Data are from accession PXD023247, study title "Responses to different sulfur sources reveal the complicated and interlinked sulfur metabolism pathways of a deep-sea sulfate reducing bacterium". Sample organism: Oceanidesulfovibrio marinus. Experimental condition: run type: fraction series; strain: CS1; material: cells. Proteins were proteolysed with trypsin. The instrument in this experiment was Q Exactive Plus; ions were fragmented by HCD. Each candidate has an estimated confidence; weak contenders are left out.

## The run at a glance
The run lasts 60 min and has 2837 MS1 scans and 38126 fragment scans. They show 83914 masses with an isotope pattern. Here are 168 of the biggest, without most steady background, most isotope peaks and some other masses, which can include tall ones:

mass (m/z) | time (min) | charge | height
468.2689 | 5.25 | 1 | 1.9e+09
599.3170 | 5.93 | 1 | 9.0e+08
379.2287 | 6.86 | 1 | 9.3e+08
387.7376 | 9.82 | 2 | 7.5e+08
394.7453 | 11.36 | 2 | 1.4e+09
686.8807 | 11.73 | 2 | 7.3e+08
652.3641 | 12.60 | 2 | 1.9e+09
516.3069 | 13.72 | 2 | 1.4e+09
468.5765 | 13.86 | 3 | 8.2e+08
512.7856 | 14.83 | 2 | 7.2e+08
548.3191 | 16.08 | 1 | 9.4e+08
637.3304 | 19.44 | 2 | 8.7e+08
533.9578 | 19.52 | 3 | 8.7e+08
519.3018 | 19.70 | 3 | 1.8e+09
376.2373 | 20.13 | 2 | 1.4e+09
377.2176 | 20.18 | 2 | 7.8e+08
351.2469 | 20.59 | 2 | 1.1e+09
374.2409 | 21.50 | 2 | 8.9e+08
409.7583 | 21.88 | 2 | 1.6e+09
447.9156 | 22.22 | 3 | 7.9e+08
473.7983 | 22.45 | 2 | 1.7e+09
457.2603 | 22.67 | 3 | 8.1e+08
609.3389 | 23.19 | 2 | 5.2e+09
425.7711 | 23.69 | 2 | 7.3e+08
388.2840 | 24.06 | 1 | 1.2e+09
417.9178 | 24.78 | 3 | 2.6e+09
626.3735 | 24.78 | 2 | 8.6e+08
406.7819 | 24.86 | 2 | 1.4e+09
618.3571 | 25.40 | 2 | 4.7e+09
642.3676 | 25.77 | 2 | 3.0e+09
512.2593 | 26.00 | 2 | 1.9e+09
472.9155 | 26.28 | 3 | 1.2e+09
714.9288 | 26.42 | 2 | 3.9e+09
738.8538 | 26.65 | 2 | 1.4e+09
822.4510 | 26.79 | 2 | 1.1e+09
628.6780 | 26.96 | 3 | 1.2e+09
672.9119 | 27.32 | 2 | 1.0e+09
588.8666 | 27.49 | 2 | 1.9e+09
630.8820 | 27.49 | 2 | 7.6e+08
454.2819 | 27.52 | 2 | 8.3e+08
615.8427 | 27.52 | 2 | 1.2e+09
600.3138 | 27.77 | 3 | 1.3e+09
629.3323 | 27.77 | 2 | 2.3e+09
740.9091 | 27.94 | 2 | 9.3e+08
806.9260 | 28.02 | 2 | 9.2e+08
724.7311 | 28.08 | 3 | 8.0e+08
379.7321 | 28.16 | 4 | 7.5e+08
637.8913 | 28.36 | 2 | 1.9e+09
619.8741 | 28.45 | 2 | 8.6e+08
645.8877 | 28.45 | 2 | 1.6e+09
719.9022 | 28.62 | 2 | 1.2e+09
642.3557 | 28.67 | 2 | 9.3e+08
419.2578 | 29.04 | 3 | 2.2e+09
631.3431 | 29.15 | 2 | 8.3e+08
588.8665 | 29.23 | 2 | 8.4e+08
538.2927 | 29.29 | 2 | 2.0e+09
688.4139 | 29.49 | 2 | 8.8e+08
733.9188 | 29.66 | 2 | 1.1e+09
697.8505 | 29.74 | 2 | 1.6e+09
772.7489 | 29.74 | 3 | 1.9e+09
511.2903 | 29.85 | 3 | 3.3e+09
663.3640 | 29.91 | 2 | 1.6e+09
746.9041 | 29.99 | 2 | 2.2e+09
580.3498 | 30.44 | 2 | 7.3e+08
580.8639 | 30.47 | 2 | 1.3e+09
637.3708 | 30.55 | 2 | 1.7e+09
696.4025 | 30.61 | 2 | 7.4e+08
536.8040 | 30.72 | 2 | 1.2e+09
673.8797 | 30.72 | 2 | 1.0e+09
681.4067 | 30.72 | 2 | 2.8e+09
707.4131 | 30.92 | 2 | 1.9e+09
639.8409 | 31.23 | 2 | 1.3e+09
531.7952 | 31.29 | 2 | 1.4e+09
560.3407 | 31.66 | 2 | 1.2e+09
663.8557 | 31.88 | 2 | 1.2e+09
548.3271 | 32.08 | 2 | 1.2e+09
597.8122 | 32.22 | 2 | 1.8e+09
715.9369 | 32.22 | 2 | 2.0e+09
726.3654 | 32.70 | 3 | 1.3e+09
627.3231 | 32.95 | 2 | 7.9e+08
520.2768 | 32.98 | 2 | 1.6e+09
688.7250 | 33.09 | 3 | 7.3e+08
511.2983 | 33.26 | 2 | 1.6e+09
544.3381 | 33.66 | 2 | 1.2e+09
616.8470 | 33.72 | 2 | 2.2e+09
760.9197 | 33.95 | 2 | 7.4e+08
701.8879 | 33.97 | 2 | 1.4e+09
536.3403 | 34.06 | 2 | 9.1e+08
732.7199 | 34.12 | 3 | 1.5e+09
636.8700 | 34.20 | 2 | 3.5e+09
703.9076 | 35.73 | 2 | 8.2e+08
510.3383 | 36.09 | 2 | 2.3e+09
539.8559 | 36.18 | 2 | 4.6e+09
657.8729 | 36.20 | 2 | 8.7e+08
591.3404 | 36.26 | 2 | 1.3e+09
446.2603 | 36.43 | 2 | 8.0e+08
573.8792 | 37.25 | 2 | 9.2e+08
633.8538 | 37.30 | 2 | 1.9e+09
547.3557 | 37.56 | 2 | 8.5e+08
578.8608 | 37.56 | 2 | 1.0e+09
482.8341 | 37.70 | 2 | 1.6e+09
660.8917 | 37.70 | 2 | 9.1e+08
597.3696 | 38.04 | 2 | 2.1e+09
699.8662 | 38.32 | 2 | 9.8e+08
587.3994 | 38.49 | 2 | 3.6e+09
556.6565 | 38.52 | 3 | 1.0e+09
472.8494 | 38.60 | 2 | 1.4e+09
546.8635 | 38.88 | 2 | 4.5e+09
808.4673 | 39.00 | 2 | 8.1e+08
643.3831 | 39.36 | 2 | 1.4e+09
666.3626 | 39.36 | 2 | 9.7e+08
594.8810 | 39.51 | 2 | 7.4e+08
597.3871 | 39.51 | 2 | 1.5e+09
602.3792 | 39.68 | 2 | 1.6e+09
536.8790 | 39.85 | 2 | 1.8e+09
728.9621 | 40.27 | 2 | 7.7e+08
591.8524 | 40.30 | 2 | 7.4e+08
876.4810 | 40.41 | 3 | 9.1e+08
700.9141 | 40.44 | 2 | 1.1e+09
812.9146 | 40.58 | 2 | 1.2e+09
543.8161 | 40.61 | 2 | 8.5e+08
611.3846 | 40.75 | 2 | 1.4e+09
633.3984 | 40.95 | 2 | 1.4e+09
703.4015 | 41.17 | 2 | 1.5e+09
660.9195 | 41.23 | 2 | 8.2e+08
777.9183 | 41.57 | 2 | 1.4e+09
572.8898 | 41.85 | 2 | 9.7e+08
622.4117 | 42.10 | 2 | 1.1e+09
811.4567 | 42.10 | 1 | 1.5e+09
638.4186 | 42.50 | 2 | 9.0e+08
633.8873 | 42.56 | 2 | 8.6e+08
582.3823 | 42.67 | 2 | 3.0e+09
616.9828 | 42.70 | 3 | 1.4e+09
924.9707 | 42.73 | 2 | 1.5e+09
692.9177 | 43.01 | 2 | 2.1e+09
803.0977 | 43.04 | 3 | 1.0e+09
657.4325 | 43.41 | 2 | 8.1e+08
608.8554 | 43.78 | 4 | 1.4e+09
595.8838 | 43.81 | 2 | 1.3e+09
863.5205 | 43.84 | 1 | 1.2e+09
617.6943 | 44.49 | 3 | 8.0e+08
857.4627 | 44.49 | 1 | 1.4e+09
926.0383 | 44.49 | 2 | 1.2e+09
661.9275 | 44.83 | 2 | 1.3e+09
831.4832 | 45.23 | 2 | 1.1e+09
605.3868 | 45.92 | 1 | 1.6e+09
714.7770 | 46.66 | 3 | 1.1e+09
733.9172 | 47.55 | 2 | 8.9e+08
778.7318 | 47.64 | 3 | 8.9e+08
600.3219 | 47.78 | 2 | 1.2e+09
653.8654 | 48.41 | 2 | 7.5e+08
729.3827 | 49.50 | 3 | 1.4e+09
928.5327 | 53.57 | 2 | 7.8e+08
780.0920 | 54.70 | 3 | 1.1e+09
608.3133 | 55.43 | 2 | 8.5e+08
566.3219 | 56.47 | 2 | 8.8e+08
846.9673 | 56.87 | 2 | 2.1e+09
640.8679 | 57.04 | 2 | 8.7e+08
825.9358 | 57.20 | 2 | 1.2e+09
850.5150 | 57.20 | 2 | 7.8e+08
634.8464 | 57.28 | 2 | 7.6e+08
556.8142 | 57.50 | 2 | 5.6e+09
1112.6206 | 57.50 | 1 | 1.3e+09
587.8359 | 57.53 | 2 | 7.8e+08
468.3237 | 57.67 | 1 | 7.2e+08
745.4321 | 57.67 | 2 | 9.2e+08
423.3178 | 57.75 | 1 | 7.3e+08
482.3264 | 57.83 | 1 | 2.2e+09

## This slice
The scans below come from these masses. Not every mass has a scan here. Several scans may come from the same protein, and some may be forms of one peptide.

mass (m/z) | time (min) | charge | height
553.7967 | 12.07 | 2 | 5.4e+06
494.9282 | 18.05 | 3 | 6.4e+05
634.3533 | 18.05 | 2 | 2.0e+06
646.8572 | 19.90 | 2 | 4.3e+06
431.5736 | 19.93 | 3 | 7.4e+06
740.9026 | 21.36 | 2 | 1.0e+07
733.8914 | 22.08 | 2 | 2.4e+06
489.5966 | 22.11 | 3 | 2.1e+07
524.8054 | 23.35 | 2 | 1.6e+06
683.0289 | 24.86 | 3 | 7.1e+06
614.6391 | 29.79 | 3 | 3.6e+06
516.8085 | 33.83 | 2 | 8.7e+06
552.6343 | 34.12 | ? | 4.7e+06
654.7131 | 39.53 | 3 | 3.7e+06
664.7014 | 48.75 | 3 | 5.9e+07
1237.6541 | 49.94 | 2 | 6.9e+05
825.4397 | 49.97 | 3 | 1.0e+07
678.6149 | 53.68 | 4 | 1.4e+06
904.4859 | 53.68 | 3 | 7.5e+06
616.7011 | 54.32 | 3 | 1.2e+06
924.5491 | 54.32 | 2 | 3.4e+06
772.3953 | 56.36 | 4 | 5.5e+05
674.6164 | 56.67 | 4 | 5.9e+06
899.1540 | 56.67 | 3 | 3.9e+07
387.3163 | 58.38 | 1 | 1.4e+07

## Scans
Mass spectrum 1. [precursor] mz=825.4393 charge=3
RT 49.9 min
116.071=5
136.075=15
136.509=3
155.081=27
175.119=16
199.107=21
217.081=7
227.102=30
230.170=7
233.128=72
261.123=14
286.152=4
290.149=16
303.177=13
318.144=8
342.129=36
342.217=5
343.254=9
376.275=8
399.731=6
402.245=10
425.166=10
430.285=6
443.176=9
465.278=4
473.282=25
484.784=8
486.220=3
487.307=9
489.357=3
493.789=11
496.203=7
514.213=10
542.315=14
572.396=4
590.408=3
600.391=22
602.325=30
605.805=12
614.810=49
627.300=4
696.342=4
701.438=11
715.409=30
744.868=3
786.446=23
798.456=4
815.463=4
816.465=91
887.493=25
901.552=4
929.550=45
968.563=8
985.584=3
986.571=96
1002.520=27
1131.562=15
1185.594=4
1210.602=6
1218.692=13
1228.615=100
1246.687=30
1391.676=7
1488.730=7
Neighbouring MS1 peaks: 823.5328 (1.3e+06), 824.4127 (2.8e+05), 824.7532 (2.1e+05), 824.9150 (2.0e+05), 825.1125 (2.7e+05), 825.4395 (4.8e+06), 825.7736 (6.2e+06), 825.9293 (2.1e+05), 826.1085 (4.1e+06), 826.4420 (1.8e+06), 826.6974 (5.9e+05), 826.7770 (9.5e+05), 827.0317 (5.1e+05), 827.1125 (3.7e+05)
Potential peptides:
* [+229.1629]-LSGLTDLGPYPEDTAIEAVQR (confidence 0.99)
From: Alcohol dehydrogenase (DQK91_05645, A0A6P1ZHW3)
Peak labels: y11 (1228.615), b8 (986.571), b6 (816.465), PY-CO internal (233.128), y11++ (614.810), b7 (929.550), PED internal (342.129), y6 (715.409), PE internal (227.102), b10 (1246.687), y5 (602.325), y9 (1002.520), GP internal (155.081), y8 (887.493), y4 (473.282), y7 (786.446), b4 (600.391), PE-CO internal (199.107), y1 (175.119), y10 (1131.562), Y immonium (136.075), PY internal (261.123), a10 (1218.692), y2 (303.177), y11-H2O++ (605.805), b5 (701.438), PEDTA internal (514.213), y3 (402.245), b3 (487.307), PEDT internal (443.176), b1 (343.254), GPY internal (318.144), b8-H2O (968.563), intact tag (230.170), y12 (1391.676), TD internal (217.081), y13 (1488.730), y11-H2O (1210.602), b2 (430.285), PEDTAI internal (627.300), a4 (572.396), b6-H2O (798.456), a7 (901.552), y2-NH3 (286.152), y12++ (696.342), y13++ (744.868)

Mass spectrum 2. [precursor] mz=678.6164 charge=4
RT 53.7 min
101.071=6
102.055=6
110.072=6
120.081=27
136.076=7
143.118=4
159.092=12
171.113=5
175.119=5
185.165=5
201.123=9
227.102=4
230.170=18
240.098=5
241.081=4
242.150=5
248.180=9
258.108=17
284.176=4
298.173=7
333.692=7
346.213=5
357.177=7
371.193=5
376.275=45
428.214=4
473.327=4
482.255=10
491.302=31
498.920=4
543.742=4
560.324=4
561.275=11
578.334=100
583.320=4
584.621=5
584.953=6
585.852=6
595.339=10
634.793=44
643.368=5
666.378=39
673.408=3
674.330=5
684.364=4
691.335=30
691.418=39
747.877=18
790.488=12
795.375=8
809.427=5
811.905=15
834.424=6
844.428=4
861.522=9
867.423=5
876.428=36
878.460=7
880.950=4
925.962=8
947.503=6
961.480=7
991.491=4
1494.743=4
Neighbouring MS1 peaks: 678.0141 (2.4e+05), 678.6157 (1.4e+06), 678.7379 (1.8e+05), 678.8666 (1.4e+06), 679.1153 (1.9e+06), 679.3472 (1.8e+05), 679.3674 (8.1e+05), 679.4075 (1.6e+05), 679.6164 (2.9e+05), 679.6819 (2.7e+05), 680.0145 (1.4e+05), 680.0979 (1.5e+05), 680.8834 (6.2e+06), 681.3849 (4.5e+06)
Potential peptides:
* [+229.1629]-HDLAPDENM[+15.9949]LLQEVAVLSDK[+229.1629] (confidence 0.99)
From: YicC family protein (E8L03_19070, A0ABX6NNZ7)
Peak labels: y3 (578.334), y1 (376.275), b9++ (634.793), b4 (666.378), y4 (691.418), b13++ (876.428), y2 (491.302), b10++ (691.335), intact tag (230.170), b11++ (747.877), QE internal (258.108), b12++ (811.905), y5 (790.488), b8++ (561.275), b3 (595.339), b2 (482.255), y6 (861.522), LS internal (201.123), b14++ (925.962), b15++ (961.480), b3++ (298.173), b4++ (333.692), b6 (878.460), QEV internal (357.177), E immonium (102.055), Q immonium (101.071), H immonium (110.072), LQ internal (242.150), y4++ (346.213), LQE internal (371.193), QE-H2O internal (240.098), VA internal (171.113), b13-H2O++ (867.423), VA-CO internal (143.118), QEVA internal (428.214), b11 (1494.743), y3-H2O (560.324), y4-H2O (673.408)

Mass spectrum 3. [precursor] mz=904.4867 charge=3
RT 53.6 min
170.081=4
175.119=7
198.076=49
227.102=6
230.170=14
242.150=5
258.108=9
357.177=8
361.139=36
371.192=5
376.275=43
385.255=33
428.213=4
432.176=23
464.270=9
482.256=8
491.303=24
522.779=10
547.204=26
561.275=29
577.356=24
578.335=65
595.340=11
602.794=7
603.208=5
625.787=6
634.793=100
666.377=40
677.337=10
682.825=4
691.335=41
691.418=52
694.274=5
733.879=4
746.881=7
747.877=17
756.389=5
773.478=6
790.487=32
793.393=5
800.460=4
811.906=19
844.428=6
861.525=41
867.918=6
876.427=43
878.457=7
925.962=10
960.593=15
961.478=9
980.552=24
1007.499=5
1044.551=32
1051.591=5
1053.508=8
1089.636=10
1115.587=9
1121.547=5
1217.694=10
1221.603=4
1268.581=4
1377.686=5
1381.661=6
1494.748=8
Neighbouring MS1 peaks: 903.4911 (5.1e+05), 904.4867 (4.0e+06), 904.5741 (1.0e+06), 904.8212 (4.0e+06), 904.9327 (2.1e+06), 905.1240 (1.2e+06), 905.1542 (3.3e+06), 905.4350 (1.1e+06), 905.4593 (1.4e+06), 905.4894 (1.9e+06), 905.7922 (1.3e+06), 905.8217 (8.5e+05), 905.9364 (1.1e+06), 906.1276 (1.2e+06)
Same neutral mass as scan 2, in a different charge state and at about the same time. Shared peaks include scan 2's b14++, b15++, y1, y2, y3, y4, y5 and y6.
Potential peptides:
* [+229.1629]-HDLAPDENM[+15.9949]LLQEVAVLSDK[+229.1629] (confidence 0.99)
From: YicC family protein (E8L03_19070, A0ABX6NNZ7)
Peak labels: b9++ (634.793), y3 (578.335), y4 (691.418), y1 (376.275), b13++ (876.427), y6 (861.525), b10++ (691.335), b4 (666.377), y5 (790.487), b8++ (561.275), y2 (491.303), b12++ (811.906), b11++ (747.877), y7 (960.593), intact tag (230.170), b3 (595.340), y9 (1217.694), b14++ (925.962), y8 (1089.636), QE internal (258.108), y18++ (1115.587), b15++ (961.478), b11 (1494.748), QEV internal (357.177), b2 (482.256), b6 (878.457), b9-H2O++ (625.787), b10 (1381.661), b13-NH3++ (867.918), b8 (1121.547), LQ internal (242.150), LQE internal (371.192), b7 (1007.499), PDENM[+15.9949] internal (603.208), b10-NH3++ (682.825), b9 (1268.581), QEVA internal (428.213)

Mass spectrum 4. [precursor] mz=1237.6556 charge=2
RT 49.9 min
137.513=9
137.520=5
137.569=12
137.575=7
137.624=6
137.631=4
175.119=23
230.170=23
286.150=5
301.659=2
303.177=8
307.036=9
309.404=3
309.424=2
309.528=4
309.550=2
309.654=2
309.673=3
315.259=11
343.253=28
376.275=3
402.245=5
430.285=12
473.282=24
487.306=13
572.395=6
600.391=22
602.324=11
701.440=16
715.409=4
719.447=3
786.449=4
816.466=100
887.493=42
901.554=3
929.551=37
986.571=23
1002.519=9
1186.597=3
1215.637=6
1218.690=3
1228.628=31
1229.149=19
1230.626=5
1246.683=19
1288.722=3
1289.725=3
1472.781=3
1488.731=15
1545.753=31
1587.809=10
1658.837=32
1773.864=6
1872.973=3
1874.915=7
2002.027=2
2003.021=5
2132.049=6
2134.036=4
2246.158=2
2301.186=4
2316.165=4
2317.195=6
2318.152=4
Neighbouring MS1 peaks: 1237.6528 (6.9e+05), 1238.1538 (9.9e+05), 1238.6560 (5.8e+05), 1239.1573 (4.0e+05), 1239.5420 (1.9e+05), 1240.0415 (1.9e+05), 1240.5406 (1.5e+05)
Same neutral mass as scan 1, at another charge and at about the same time. The peaks in common include scan 1's y3, y4, y5, y6, y7, y8, y9 and y13.
Potential peptides:
* [+229.1629]-LSGLTDLGPYPEDTAIEAVQR (confidence 0.99)
From: Alcohol dehydrogenase (DQK91_05645, A0A6P1ZHW3)
Peak labels: b6 (816.466), y8 (887.493), b7 (929.551), y15 (1658.837), y14 (1545.753), b1 (343.253), y4 (473.282), intact tag (230.170), y1 (175.119), b8 (986.571), b4 (600.391), p-NH3++ (1229.149), b10 (1246.683), b5 (701.440), y13 (1488.731), b3 (487.306), b2 (430.285), y5 (602.324), a1 (315.259), b13 (1587.809), y9 (1002.519), y2 (303.177), y17 (1874.915), y20 (2132.049), a4 (572.395), y16 (1773.864), y3 (402.245), y2-NH3 (286.150), b17 13C (2003.021), y7 (786.449), y6 (715.409), b16 (1872.973), a10 (1218.690), a7 (901.554), b12 (1472.781), b17 (2002.027)

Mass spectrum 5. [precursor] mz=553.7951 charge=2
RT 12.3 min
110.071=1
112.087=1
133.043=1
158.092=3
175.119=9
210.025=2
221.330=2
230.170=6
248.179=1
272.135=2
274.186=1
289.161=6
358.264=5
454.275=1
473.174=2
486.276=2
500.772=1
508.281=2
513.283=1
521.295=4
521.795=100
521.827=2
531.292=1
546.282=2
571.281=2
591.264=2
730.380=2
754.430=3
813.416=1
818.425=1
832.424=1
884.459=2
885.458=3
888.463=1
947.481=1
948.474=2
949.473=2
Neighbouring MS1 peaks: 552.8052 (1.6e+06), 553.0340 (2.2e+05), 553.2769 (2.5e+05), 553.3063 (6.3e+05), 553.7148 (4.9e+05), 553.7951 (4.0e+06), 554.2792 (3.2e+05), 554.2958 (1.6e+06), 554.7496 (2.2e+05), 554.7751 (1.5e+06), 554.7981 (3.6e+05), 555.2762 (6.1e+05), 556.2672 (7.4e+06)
Potential peptides:
* [+229.1629]-M[+15.9949]VNVEGGR (confidence 0.55)
From: HAMP domain-containing protein (E8L03_16160, A0ABX6NL67), if the peptide is right
Peak labels: p-CH4SO++ (521.795), y1 (175.119), y3 (289.161), intact tag (230.170), y1-NH3 (158.092), b5-CH4SO (754.430), y3-NH3 (272.135), y7 (730.380), R-NH3 immonium (112.087), b5 (818.425)

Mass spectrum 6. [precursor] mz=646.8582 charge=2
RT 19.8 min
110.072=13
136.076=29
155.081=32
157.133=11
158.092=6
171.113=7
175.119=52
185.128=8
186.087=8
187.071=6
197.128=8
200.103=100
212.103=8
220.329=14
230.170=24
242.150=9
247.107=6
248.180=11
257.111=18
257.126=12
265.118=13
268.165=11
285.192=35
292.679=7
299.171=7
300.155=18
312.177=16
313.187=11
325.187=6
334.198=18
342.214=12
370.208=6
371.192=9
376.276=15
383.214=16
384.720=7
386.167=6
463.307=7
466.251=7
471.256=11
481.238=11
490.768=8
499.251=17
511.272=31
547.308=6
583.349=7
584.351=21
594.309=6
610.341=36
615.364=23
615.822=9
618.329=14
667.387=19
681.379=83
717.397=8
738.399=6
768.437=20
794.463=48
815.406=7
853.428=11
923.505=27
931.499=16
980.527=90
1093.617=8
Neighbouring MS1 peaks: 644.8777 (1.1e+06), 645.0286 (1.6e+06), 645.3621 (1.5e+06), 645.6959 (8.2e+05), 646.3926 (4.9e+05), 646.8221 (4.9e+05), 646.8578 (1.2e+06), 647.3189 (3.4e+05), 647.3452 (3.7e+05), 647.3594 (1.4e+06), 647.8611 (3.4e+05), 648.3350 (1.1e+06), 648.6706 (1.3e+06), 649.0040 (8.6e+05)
Potential peptides:
* AGALGEIAVQAHR (confidence 0.99)
From: OmpA family protein (E8L03_02165, A0ABX6NB38)
Peak labels: b3 (200.103), y9 (980.527), y6 (681.379), y1 (175.119), y7 (794.463), y5 (610.341), a4 (285.192), y4 (511.272), y8 (923.505), LGE internal (300.155), b6 (499.251), y2 (312.177), y3 (383.214), H immonium (110.072), a5 (342.214), AL-CO internal (157.133), b4 (313.187), b6-H2O (481.238), a6 (471.256), ALGE internal (371.192), GAL internal (242.150), AL internal (185.128), y9++ (490.768), y10 (1093.617), LG internal (171.113), AVQ internal (299.171), b5 (370.208), y1-NH3 (158.092), y10++ (547.308), GE internal (187.071)

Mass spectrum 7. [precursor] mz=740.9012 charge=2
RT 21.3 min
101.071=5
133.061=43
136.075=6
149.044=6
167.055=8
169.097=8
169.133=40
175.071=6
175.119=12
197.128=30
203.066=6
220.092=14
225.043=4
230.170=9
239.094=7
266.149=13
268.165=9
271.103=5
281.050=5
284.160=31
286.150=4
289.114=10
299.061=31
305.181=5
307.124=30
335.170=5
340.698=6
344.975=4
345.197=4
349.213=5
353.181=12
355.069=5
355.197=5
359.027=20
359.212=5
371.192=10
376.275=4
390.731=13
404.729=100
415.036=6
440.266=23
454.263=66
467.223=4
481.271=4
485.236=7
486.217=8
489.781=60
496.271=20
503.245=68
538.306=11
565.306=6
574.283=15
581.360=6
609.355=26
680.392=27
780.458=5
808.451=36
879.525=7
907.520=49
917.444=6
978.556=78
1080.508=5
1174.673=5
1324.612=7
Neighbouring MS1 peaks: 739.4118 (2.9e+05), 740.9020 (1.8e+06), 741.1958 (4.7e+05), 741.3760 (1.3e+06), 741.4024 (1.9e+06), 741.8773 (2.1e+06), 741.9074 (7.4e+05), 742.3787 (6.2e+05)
Potential peptides:
* [+229.1629]-EHIAQVAPVSSN (confidence 0.99)
From: Sigma-54-dependent Fis family transcriptional regulator (E8L03_15905, A0ABX6NIA7)
Peak labels: b7 (978.556), y5 (503.245), b6++ (454.263), b7++ (489.781), b6 (907.520), y1 (133.061), PV-CO internal (169.133), b5 (808.451), PVS internal (284.160), y3 (307.124), PV internal (197.128), b4 (680.392), b3 (609.355), b2 (496.271), y6 (574.283), y2 (220.092), PVS-H2O internal (266.149), b8++ (538.306), PVSS internal (371.192), y3-H2O (289.114), VAP internal (268.165), intact tag (230.170), y5-NH3 (486.217), AP internal (169.097), a6 (879.525), y5-H2O (485.236), a3 (581.360), SS internal (175.071), y2-NH3 (203.066), a5 (780.458), Q immonium (101.071), b1 (359.212), b9 (1174.673), APVS internal (355.197), b7-NH3++ (481.271)

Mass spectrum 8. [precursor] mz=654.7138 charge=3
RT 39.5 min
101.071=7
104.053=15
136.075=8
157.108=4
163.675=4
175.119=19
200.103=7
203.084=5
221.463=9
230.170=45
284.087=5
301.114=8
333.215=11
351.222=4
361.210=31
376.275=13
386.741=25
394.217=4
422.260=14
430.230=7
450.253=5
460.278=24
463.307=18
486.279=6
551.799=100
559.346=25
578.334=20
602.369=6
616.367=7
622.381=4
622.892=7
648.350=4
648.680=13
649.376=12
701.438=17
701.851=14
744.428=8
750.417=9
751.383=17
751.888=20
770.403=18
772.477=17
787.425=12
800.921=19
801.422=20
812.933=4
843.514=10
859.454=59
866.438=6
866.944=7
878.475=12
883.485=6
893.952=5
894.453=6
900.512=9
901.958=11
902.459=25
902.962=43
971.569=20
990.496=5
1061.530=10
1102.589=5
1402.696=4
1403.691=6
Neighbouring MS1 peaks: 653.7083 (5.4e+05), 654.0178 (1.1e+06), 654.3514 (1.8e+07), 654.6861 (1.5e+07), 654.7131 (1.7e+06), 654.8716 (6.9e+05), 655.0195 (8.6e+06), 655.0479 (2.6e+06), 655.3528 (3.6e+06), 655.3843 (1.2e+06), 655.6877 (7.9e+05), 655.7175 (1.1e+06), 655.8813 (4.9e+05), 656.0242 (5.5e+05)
Potential peptides:
* [+229.1629]-TITGVAAQIGATADSK[+229.1629] (confidence 0.99)
From: Alcohol dehydrogenase (DQK91_05645, A0A6P1ZHW3)
Peak labels: y9-NH3++ (551.799), intact tag (230.170), y3 (578.334), b8 (971.569), y2 (463.307), b5 (701.438), b6 (772.477), y1 (376.275), y7 (878.475), y4 (649.376), b7 (843.514), y5 (750.417), Q immonium (101.071), b4 (602.369), y9-NH3 (1102.589)

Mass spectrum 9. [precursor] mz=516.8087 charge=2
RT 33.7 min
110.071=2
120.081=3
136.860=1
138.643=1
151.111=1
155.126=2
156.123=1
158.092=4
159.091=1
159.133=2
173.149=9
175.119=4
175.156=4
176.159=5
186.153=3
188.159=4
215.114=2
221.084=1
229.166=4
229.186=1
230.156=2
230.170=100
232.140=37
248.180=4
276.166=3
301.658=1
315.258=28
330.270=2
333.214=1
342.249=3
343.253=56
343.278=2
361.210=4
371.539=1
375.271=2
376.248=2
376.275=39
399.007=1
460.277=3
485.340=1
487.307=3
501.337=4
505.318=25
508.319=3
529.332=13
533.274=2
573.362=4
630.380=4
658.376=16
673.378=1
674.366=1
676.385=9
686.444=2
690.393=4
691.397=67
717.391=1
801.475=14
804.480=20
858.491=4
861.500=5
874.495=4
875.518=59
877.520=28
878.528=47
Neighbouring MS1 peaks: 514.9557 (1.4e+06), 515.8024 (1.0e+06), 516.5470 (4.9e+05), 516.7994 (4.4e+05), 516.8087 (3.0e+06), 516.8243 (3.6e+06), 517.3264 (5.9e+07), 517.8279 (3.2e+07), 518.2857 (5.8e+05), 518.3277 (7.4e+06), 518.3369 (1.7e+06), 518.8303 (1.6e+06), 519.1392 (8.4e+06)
Potential peptides:
* [+229.1629]-MVILDGR (confidence 0.40)
* [+229.1629]-MVLLDGR (confidence 0.40)
From: Alcohol dehydrogenase (DQK91_05645, A0A6P1ZHW3), if the peptide is right
Peak labels (top candidate): intact tag (230.170), y2 (232.140), b5 (801.475), y1 (175.119), b1 (361.210), b3 (573.362), b6 (858.491), y1-NH3 (158.092), b2 (460.277), b4 (686.444), y2-NH3 (215.114), a1 (333.214)

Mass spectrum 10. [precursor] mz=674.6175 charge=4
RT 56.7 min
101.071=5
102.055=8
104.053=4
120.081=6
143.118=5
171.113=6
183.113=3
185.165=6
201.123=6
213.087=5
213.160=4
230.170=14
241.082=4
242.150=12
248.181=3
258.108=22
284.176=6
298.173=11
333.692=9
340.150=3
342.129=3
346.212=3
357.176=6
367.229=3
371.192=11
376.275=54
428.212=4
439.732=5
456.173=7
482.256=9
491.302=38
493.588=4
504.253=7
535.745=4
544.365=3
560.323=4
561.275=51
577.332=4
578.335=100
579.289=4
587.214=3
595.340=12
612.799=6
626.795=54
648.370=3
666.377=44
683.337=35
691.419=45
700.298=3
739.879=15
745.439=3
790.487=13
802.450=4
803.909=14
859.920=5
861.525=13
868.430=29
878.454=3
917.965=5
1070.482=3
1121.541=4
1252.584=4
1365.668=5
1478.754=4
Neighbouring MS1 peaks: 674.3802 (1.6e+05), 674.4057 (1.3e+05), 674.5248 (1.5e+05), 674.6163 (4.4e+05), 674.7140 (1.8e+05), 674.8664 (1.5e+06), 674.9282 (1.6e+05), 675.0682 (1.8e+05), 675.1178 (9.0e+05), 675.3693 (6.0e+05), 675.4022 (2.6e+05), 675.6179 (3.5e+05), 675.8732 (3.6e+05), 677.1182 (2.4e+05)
Compared with scan 2, this peptide measures about 16.00 Da lighter. Shared peaks include scan 2's b8++, y1, y2, y3, y4, y4++, y5 and y6. Moved by the same mass, divided by the ion's charge: scan 2's b9++ to 626.795, b10++ to 683.337, b11 to 1478.754, b11++ to 739.879, b12++ to 803.909.
Potential peptides:
* [+229.1629]-HDLAPDENMLLQEVAVLSDK[+229.1629] (confidence 0.99)
From: YicC family protein (E8L03_19070, A0ABX6NNZ7)
Peak labels: y3 (578.335), b9++ (626.795), y1 (376.275), b8++ (561.275), y4 (691.419), b4 (666.377), y2 (491.302), b10++ (683.337), b13++ (868.430), QE internal (258.108), b11++ (739.879), intact tag (230.170), b12++ (803.909), y5 (790.487), y6 (861.525), b3 (595.340), LQ internal (242.150), b3++ (298.173), LQE internal (371.192), b2 (482.256), b4++ (333.692), E immonium (102.055), PDEN internal (456.173), b7++ (504.253), VL-CO internal (185.165), LS internal (201.123), QEV internal (357.176), VA internal (171.113), PD internal (213.087), Q immonium (101.071), b10 (1365.668), b6++ (439.732), b13-NH3++ (859.920), VA-CO internal (143.118), b14++ (917.965), b11 (1478.754), VL internal (213.160), b8 (1121.541), y3-H2O (560.323), b9 (1252.584), M immonium (104.053), b3-H2O (577.332), QEVA internal (428.212), PDENM internal (587.214), PDE internal (342.129), b6 (878.454), y4++ (346.212), PDENML internal (700.298), b4-H2O (648.370), b1 (367.229), LS-H2O internal (183.113)

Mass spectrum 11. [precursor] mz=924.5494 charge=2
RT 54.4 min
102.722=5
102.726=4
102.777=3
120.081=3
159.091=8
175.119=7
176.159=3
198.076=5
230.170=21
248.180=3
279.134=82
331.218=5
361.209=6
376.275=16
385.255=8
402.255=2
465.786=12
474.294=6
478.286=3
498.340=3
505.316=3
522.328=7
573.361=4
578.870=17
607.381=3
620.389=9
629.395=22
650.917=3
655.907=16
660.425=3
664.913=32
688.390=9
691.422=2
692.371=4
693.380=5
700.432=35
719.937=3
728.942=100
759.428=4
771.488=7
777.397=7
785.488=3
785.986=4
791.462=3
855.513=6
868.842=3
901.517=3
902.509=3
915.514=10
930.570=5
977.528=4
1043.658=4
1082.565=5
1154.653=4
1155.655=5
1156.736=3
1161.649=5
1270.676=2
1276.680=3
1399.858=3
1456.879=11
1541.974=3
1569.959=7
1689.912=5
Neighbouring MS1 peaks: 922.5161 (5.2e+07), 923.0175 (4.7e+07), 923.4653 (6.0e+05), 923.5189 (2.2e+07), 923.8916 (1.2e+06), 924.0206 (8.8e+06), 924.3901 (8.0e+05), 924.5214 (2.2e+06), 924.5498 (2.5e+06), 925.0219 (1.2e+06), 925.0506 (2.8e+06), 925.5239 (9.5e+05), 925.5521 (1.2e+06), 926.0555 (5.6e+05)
Potential peptides:
* [+229.1629]-K[+229.1629]VEDILTAAGIPY (confidence 0.99)
From: Alcohol dehydrogenase (DQK91_05645, A0A6P1ZHW3)
Peak labels: b10++ (728.942), y2 (279.134), b9++ (700.432), b8++ (664.913), b7++ (629.395), intact tag (230.170), b6++ (578.870), b8-H2O++ (655.907), b10 (1456.879), b7-H2O++ (620.389), b11 (1569.959), b4 (930.570), b11++ 13C (785.986), b5 (1043.658), b11++ (785.488), b10-H2O++ (719.937), a11 (1541.974), b6 (1156.736), b9 (1399.858), b9-H2O++ (691.422)

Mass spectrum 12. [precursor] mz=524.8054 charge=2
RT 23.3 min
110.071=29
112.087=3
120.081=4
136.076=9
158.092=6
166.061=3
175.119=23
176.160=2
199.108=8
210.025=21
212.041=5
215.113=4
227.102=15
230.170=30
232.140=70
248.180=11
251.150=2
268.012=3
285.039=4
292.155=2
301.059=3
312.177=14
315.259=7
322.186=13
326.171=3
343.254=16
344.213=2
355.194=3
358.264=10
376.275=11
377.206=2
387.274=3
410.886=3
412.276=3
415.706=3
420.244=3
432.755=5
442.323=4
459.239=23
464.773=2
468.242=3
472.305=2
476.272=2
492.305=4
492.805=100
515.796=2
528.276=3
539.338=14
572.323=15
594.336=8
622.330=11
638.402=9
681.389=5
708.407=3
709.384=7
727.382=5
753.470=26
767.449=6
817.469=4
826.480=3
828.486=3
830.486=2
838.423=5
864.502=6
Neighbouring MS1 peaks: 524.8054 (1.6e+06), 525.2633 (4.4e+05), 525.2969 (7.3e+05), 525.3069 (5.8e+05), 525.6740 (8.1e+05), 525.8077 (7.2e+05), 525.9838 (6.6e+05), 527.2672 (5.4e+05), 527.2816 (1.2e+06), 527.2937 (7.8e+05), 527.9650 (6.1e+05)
Potential peptides:
* [+229.1629]-M[+15.9949]VILDGR (confidence 0.20)
* [+229.1629]-M[+15.9949]VLLDGR (confidence 0.20)
* [+229.1629]-ILM[+15.9949]VDGR (confidence 0.10)
From: Alcohol dehydrogenase (DQK91_05645, A0A6P1ZHW3), if the peptide is right
Peak labels (top candidate): p-CH4SO++ (492.805), y2 (232.140), intact tag (230.170), b5-CH4SO (753.470), y1 (175.119), y1-NH3 (158.092), b5 (817.469), y2-NH3 (215.113), R-NH3 immonium (112.087), b2-CH4SO (412.276), p-H2O++ (515.796), b1 (377.206), b2 (476.272)

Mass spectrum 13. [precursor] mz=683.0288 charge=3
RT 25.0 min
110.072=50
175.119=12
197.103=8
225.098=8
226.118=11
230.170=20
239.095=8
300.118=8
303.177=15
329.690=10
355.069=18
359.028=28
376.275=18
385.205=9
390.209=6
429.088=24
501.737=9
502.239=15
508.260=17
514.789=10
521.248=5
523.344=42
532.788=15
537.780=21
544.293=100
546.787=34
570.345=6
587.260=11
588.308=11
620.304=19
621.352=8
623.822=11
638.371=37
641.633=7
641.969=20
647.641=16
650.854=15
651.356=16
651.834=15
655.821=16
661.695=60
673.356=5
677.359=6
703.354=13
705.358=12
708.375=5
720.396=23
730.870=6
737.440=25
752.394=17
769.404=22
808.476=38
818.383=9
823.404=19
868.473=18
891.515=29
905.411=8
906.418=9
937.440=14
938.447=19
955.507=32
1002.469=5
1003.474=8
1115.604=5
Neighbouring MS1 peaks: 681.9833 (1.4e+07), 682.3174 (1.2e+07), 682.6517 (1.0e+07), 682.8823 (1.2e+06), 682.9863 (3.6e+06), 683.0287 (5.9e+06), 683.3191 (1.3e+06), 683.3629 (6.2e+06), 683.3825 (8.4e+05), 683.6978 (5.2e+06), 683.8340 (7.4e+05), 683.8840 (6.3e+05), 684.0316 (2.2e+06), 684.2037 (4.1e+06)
Potential peptides:
* [+229.1629]-AQDPQVSHM[+15.9949]AVDFK[+229.1629] (confidence 0.99)
From: YicC family protein (E8L03_19070, A0ABX6NNZ7)
Peak labels: b3 (544.293), p-CH4SO+++ (661.695), H immonium (110.072), y2 (523.344), y5 (808.476), y3 (638.371), b8++ (546.787), b7 (955.507), y6-CH4SO (891.515), y4 (737.440), y11-CH4SO++ (720.396), b5 (769.404), b8-H2O++ (537.780), intact tag (230.170), b9++ (620.304), y1 (376.275), b6 (868.473), y11++ (752.394), b10++ (655.821), b11++ (705.358), PQ internal (226.118), SH internal (225.098), SH-CO internal (197.103), y8-CH4SO (1115.604)

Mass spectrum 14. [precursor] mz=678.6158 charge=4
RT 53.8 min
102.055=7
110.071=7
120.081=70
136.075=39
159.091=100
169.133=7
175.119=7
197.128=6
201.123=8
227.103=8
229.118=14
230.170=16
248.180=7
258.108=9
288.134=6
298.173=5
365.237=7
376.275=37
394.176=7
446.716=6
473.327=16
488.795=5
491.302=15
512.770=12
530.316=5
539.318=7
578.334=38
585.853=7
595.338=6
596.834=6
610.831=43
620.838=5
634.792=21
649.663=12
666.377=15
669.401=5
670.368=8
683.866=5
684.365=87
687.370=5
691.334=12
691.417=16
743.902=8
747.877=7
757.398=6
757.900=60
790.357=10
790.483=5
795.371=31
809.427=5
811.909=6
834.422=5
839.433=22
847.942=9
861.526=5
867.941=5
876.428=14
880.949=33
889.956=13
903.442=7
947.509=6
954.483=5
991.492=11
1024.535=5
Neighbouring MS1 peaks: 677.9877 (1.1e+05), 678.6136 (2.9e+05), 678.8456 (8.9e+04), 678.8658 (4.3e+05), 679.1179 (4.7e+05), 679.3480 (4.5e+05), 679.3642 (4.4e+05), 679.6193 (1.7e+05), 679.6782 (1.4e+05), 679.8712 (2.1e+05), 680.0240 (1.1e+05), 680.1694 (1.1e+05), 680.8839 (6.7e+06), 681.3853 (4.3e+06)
The same precursor as scan 2 and at about the same time. Recurring here: that scan's b12++, b13++, y1, y2, y3, y4, y5 and y6.
Potential peptides:
* [+229.1629]-HDLAPDENM[+15.9949]LLQEVAVLSDK[+229.1629] (confidence 0.99)
From: YicC family protein (E8L03_19070, A0ABX6NNZ7)
Peak labels: y3 (578.334), y1 (376.275), b9++ (634.792), y4 (691.417), intact tag (230.170), b4 (666.377), y2 (491.302), b13++ (876.428), b10++ (691.334), H immonium (110.071), E immonium (102.055), b11++ (747.877), b3 (595.338), b12++ (811.909), y6 (861.526), y5 (790.483), b3++ (298.173)

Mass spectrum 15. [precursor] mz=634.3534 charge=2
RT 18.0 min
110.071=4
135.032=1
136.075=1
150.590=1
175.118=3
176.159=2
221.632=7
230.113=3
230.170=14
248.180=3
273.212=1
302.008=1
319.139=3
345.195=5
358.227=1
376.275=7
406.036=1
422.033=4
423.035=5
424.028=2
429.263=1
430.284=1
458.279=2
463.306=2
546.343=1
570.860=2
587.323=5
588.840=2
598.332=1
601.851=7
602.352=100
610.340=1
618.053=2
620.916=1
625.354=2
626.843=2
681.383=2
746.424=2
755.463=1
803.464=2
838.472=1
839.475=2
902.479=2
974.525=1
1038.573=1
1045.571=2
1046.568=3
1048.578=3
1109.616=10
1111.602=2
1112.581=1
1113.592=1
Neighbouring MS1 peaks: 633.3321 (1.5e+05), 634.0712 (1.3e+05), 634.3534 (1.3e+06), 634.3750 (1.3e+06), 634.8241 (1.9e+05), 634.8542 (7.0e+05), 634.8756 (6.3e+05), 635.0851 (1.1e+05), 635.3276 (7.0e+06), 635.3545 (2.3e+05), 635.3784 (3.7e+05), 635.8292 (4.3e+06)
Potential peptides:
* [+229.1629]-DIEAM[+15.9949]SK[+229.1629] (confidence 0.90)
From: Alcohol dehydrogenase (DQK91_05645, A0A6P1ZHW3)
Peak labels: p-CH4SO++ (602.352), intact tag (230.170), y1 (376.275), b1 (345.195), b3 (587.323), y5-CH4SO (746.424), b2 (458.279), y4 (681.383), y2 (463.306), y3-CH4SO (546.343), a2 (430.284), y3 (610.340)

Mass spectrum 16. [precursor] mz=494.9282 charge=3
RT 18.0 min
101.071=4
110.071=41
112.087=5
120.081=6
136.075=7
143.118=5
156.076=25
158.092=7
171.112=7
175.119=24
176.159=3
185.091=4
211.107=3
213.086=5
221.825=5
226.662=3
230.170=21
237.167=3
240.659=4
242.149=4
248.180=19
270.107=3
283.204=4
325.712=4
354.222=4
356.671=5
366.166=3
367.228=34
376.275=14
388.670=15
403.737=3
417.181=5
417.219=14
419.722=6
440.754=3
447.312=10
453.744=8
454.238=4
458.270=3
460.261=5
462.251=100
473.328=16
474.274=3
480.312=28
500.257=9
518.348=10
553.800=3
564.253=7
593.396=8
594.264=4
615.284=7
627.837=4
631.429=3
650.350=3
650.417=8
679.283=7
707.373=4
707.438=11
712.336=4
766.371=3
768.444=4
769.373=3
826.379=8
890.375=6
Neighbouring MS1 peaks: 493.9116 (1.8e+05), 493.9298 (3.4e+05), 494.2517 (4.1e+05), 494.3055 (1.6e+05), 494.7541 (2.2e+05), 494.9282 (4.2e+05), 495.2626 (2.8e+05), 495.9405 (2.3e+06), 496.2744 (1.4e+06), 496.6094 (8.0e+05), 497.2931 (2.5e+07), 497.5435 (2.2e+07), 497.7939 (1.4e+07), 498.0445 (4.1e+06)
Potential peptides:
* [+229.1629]-HLLGGPDM[+15.9949]GANR (confidence 0.99)
From: OmpA family protein (E8L03_02165, A0ABX6NB38)
Peak labels: H immonium (110.071), b1 (367.228), b2 (480.312), y1 (175.119), intact tag (230.170), y7++ (388.670), y4 (417.219), b5 (707.438), y5-CH4SO (500.257), y9-CH4SO (826.379), b3 (593.396), b4 (650.417), y6 (679.283), y6-CH4SO (615.284), y1-NH3 (158.092), y5 (564.253), y9 (890.375), R-NH3 immonium (112.087), y7-CH4SO++ (356.671), b7++ (460.261), y8++ (417.181), b2++ (240.659), b4++ (325.712), b5++ (354.222), y7-CH4SO (712.336), GPD internal (270.107)

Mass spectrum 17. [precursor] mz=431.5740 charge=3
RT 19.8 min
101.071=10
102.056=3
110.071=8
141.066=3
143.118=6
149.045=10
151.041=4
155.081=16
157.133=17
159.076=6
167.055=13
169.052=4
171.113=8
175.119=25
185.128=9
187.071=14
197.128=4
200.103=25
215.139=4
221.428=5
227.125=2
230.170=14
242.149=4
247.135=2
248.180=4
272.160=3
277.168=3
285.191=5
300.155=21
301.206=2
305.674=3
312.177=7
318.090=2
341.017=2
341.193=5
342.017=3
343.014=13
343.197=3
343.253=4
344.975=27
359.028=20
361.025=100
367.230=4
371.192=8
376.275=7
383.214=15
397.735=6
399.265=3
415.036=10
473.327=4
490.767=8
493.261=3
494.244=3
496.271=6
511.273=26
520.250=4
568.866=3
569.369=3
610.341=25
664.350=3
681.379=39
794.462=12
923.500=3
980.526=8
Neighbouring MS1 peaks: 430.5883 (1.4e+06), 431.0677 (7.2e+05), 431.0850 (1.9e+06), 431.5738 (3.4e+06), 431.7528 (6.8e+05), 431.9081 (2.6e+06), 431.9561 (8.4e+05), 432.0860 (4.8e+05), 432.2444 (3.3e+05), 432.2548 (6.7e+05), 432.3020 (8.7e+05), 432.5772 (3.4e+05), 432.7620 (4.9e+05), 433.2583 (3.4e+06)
The same neutral mass as scan 6, in a different charge state and at about the same time. Shared peaks include that scan's y3, y4, y5, y6, y7, y8, y9 and y9++.
Potential peptides:
* AGALGEIAVQAHR (confidence 0.99)
From: OmpA family protein (E8L03_02165, A0ABX6NB38)
Peak labels: y6 (681.379), y4 (511.273), y1 (175.119), b3 (200.103), y5 (610.341), LGE internal (300.155), y3 (383.214), y7 (794.462), a2 (101.071), H immonium (110.071), ALGE internal (371.192), y9++ (490.767), y9 (980.526), y2 (312.177), y7++ (397.735), y6++ (341.193), GAL internal (242.149), y4-NH3 (494.244), y5++ (305.674), y6-NH3 (664.350), E immonium (102.056), y4-H2O (493.261), y8 (923.500)

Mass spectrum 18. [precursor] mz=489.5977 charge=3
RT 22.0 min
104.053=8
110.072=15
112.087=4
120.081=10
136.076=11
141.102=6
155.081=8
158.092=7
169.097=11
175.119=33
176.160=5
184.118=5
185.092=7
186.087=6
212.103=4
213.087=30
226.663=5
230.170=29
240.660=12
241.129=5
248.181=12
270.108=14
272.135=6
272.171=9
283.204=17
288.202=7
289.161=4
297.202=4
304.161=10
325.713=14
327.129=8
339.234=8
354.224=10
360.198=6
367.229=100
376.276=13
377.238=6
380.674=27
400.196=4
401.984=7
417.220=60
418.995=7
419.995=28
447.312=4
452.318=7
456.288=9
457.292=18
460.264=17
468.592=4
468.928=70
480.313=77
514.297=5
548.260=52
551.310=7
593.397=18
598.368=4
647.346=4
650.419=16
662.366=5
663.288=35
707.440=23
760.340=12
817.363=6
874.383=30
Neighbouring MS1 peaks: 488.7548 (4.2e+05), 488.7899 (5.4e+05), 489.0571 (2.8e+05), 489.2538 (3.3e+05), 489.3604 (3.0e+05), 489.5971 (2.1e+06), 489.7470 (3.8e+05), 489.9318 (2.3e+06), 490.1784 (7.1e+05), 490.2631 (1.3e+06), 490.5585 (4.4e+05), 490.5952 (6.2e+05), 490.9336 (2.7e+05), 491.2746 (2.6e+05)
Compared with scan 16, the neutral mass is about 15.99 Da lighter. The peaks in common include that scan's b3, b4, b4++, b5, b5++, b7++, y1 and y4. Moved by the same mass, divided by the ion's charge: scan 16's y5 to 548.260, y6 to 663.288, y7++ to 380.674, y9 to 874.383.
Potential peptides:
* [+229.1629]-HLLGGPDMGANR (confidence 0.99)
From: OmpA family protein (E8L03_02165, A0ABX6NB38)
Peak labels: b1 (367.229), b2 (480.313), y4 (417.220), y5 (548.260), y6 (663.288), y1 (175.119), y9 (874.383), PD internal (213.087), intact tag (230.170), y7++ (380.674), b5 (707.440), b3 (593.397), b7++ (460.264), b4 (650.419), H immonium (110.072), GPD internal (270.108), b4++ (325.713), y7 (760.340), b2++ (240.660), b5++ (354.224), GGPD internal (327.129), M immonium (104.053), GP internal (155.081), a1 (339.234), a2 (452.318), PD-CO internal (185.092), y1-NH3 (158.092), y3 (360.198), AN internal (186.087), y8 (817.363), y2-NH3 (272.135), b1++ (184.118), y2 (289.161), GGP internal (212.103), b3++ (297.202), R-NH3 immonium (112.087), y4-NH3 (400.196)

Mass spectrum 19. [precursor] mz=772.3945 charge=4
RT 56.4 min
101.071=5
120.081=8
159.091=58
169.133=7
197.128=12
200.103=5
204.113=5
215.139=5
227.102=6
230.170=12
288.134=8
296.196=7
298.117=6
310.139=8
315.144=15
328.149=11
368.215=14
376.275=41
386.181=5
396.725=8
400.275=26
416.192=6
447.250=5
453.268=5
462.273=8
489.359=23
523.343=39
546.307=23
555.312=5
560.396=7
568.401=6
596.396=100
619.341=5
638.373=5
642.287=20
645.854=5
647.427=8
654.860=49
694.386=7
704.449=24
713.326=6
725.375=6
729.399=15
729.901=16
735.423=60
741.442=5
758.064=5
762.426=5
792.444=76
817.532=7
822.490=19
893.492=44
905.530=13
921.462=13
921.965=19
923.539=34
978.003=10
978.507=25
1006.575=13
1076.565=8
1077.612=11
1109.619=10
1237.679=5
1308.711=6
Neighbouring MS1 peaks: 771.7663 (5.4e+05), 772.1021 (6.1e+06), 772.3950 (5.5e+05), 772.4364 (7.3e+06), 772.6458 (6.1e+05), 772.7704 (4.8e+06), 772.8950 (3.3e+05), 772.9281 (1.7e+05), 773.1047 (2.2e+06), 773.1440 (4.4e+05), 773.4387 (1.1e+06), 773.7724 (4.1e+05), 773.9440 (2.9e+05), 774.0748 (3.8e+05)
Potential peptides:
* [+229.1629]-FM[+15.9949]AVNC[+57.0215]AGFTENLLANELFGHEK[+229.1629] (confidence 0.60)
* [+229.1629]-DEC[+57.0215]VTGERIVDFSRLQEQFDGK[+229.1629] (confidence 0.05)
From: Sigma-54-dependent Fis family transcriptional regulator (E8L03_15905, A0ABX6NIA7), if the peptide is right
Peak labels (top candidate): y1 (376.275), intact tag (230.170), F immonium (120.081), b4 (694.386)

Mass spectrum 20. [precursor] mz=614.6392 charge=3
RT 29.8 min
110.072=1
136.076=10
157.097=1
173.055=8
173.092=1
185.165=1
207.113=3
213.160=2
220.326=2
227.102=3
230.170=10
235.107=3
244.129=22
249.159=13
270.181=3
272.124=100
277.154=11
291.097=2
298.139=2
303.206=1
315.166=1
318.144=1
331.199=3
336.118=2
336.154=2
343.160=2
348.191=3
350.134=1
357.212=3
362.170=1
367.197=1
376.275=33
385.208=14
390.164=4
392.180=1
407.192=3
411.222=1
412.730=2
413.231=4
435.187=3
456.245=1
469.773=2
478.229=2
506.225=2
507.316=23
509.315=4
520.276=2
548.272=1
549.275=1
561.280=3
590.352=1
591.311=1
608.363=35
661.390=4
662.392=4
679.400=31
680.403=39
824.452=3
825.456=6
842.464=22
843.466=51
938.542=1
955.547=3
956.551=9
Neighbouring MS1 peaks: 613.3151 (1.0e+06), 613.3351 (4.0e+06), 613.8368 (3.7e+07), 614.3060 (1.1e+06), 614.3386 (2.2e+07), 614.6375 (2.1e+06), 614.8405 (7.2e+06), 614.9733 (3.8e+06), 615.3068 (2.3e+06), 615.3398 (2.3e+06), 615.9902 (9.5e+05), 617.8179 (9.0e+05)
Potential peptides:
* [+229.1629]-TVWHGPMQDPMTGR (confidence 0.60)
From: HAMP domain-containing protein (E8L03_16160, A0ABX6NL67), if the peptide is right
Peak labels: intact tag (230.170), y5 (561.280), H immonium (110.072)

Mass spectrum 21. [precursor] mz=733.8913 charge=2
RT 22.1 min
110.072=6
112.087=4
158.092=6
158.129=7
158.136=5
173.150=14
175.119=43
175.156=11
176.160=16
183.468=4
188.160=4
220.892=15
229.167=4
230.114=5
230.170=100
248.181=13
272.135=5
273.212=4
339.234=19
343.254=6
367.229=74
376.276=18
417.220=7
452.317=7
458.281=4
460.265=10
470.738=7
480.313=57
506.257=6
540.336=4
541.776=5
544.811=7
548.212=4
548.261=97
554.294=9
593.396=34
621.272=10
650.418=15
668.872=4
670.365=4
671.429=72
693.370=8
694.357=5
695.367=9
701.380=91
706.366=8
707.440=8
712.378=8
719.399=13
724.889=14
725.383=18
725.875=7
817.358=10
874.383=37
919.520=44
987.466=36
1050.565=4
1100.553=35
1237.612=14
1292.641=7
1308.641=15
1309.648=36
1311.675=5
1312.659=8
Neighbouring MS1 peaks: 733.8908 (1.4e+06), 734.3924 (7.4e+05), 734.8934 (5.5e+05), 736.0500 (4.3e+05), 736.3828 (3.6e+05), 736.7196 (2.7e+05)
The same neutral mass as scan 18, at another charge and at about the same time. The peaks in common include scan 18's b4, b5, b7++, y1, y4, y5, y8 and y9.
Potential peptides:
* [+229.1629]-HLLGGPDMGANR (confidence 0.99)
From: OmpA family protein (E8L03_02165, A0ABX6NB38)
Peak labels: intact tag (230.170), y5 (548.261), b1 (367.229), b2 (480.313), b7 (919.520), y1 (175.119), y9 (874.383), y10 (987.466), y11 (1100.553), b3 (593.396), a1 (339.234), p-NH3++ (725.383), b4 (650.418), p-H2O++ (724.889), b7++ (460.265), y8 (817.358), b9++ (554.294), b5 (707.440), a2 (452.317), y4 (417.220), H immonium (110.072), y1-NH3 (158.092), y2-NH3 (272.135), y11-H2O++ (541.776), b8 (1050.565), R-NH3 immonium (112.087)

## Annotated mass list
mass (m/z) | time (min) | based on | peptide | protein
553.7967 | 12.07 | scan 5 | [+229.1629]-M[+15.9949]VNVEGGR (uncertain) | HAMP domain-containing protein (A0ABX6NL67), if the peptide is right
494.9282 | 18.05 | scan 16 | [+229.1629]-HLLGGPDM[+15.9949]GANR | OmpA family protein (A0ABX6NB38)
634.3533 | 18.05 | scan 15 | [+229.1629]-DIEAM[+15.9949]SK[+229.1629] | Alcohol dehydrogenase (A0A6P1ZHW3)
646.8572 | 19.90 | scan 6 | AGALGEIAVQAHR | OmpA family protein (A0ABX6NB38)
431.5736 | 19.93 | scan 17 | AGALGEIAVQAHR | OmpA family protein (A0ABX6NB38)
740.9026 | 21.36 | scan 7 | [+229.1629]-EHIAQVAPVSSN | Sigma-54-dependent Fis family transcriptional regulator (A0ABX6NIA7)
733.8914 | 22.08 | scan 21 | [+229.1629]-HLLGGPDMGANR | OmpA family protein (A0ABX6NB38)
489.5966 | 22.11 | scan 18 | [+229.1629]-HLLGGPDMGANR | OmpA family protein (A0ABX6NB38)
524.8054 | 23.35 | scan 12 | [+229.1629]-M[+15.9949]VILDGR (only a guess) | Alcohol dehydrogenase (A0A6P1ZHW3), if the peptide is right
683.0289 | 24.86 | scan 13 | [+229.1629]-AQDPQVSHM[+15.9949]AVDFK[+229.1629] | YicC family protein (A0ABX6NNZ7)
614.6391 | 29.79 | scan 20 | [+229.1629]-TVWHGPMQDPMTGR (uncertain) | HAMP domain-containing protein (A0ABX6NL67), if the peptide is right
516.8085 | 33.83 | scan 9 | [+229.1629]-MVILDGR (only a guess) | Alcohol dehydrogenase (A0A6P1ZHW3), if the peptide is right
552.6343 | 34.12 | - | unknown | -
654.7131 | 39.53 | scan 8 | [+229.1629]-TITGVAAQIGATADSK[+229.1629] | Alcohol dehydrogenase (A0A6P1ZHW3)
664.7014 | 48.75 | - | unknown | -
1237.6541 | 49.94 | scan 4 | [+229.1629]-LSGLTDLGPYPEDTAIEAVQR | Alcohol dehydrogenase (A0A6P1ZHW3)
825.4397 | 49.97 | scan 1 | [+229.1629]-LSGLTDLGPYPEDTAIEAVQR | Alcohol dehydrogenase (A0A6P1ZHW3)
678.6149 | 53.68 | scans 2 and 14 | [+229.1629]-HDLAPDENM[+15.9949]LLQEVAVLSDK[+229.1629] | YicC family protein (A0ABX6NNZ7)
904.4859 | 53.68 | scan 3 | [+229.1629]-HDLAPDENM[+15.9949]LLQEVAVLSDK[+229.1629] | YicC family protein (A0ABX6NNZ7)
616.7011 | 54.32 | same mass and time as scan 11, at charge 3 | [+229.1629]-K[+229.1629]VEDILTAAGIPY | Alcohol dehydrogenase (A0A6P1ZHW3)
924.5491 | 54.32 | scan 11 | [+229.1629]-K[+229.1629]VEDILTAAGIPY | Alcohol dehydrogenase (A0A6P1ZHW3)
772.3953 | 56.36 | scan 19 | [+229.1629]-FM[+15.9949]AVNC[+57.0215]AGFTENLLANELFGHEK[+229.1629] (uncertain) | Sigma-54-dependent Fis family transcriptional regulator (A0ABX6NIA7), if the peptide is right
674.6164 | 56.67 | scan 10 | [+229.1629]-HDLAPDENMLLQEVAVLSDK[+229.1629] | YicC family protein (A0ABX6NNZ7)
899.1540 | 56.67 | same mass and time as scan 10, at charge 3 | [+229.1629]-HDLAPDENMLLQEVAVLSDK[+229.1629] | YicC family protein (A0ABX6NNZ7)
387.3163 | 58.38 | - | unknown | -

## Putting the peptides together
- Scans 1, 4, 8, 11 and 15: 4 peptides of Alcohol dehydrogenase (DQK91_05645, A0A6P1ZHW3). These scans cover residues 49-61, 307-327 and 337-359 of its 387 residues. Scans 9 and 12 may belong here too.
- Scans 2, 3, 10, 13 and 14: 2 peptides of YicC family protein (E8L03_19070, A0ABX6NNZ7). These scans cover residues 202-221 and 270-283 of its 297 residues.
- Scans 6, 16, 17, 18 and 21: 2 peptides of OmpA family protein (E8L03_02165, A0ABX6NB38). These scans cover residues 54-66 and 68-79 of its 213 residues.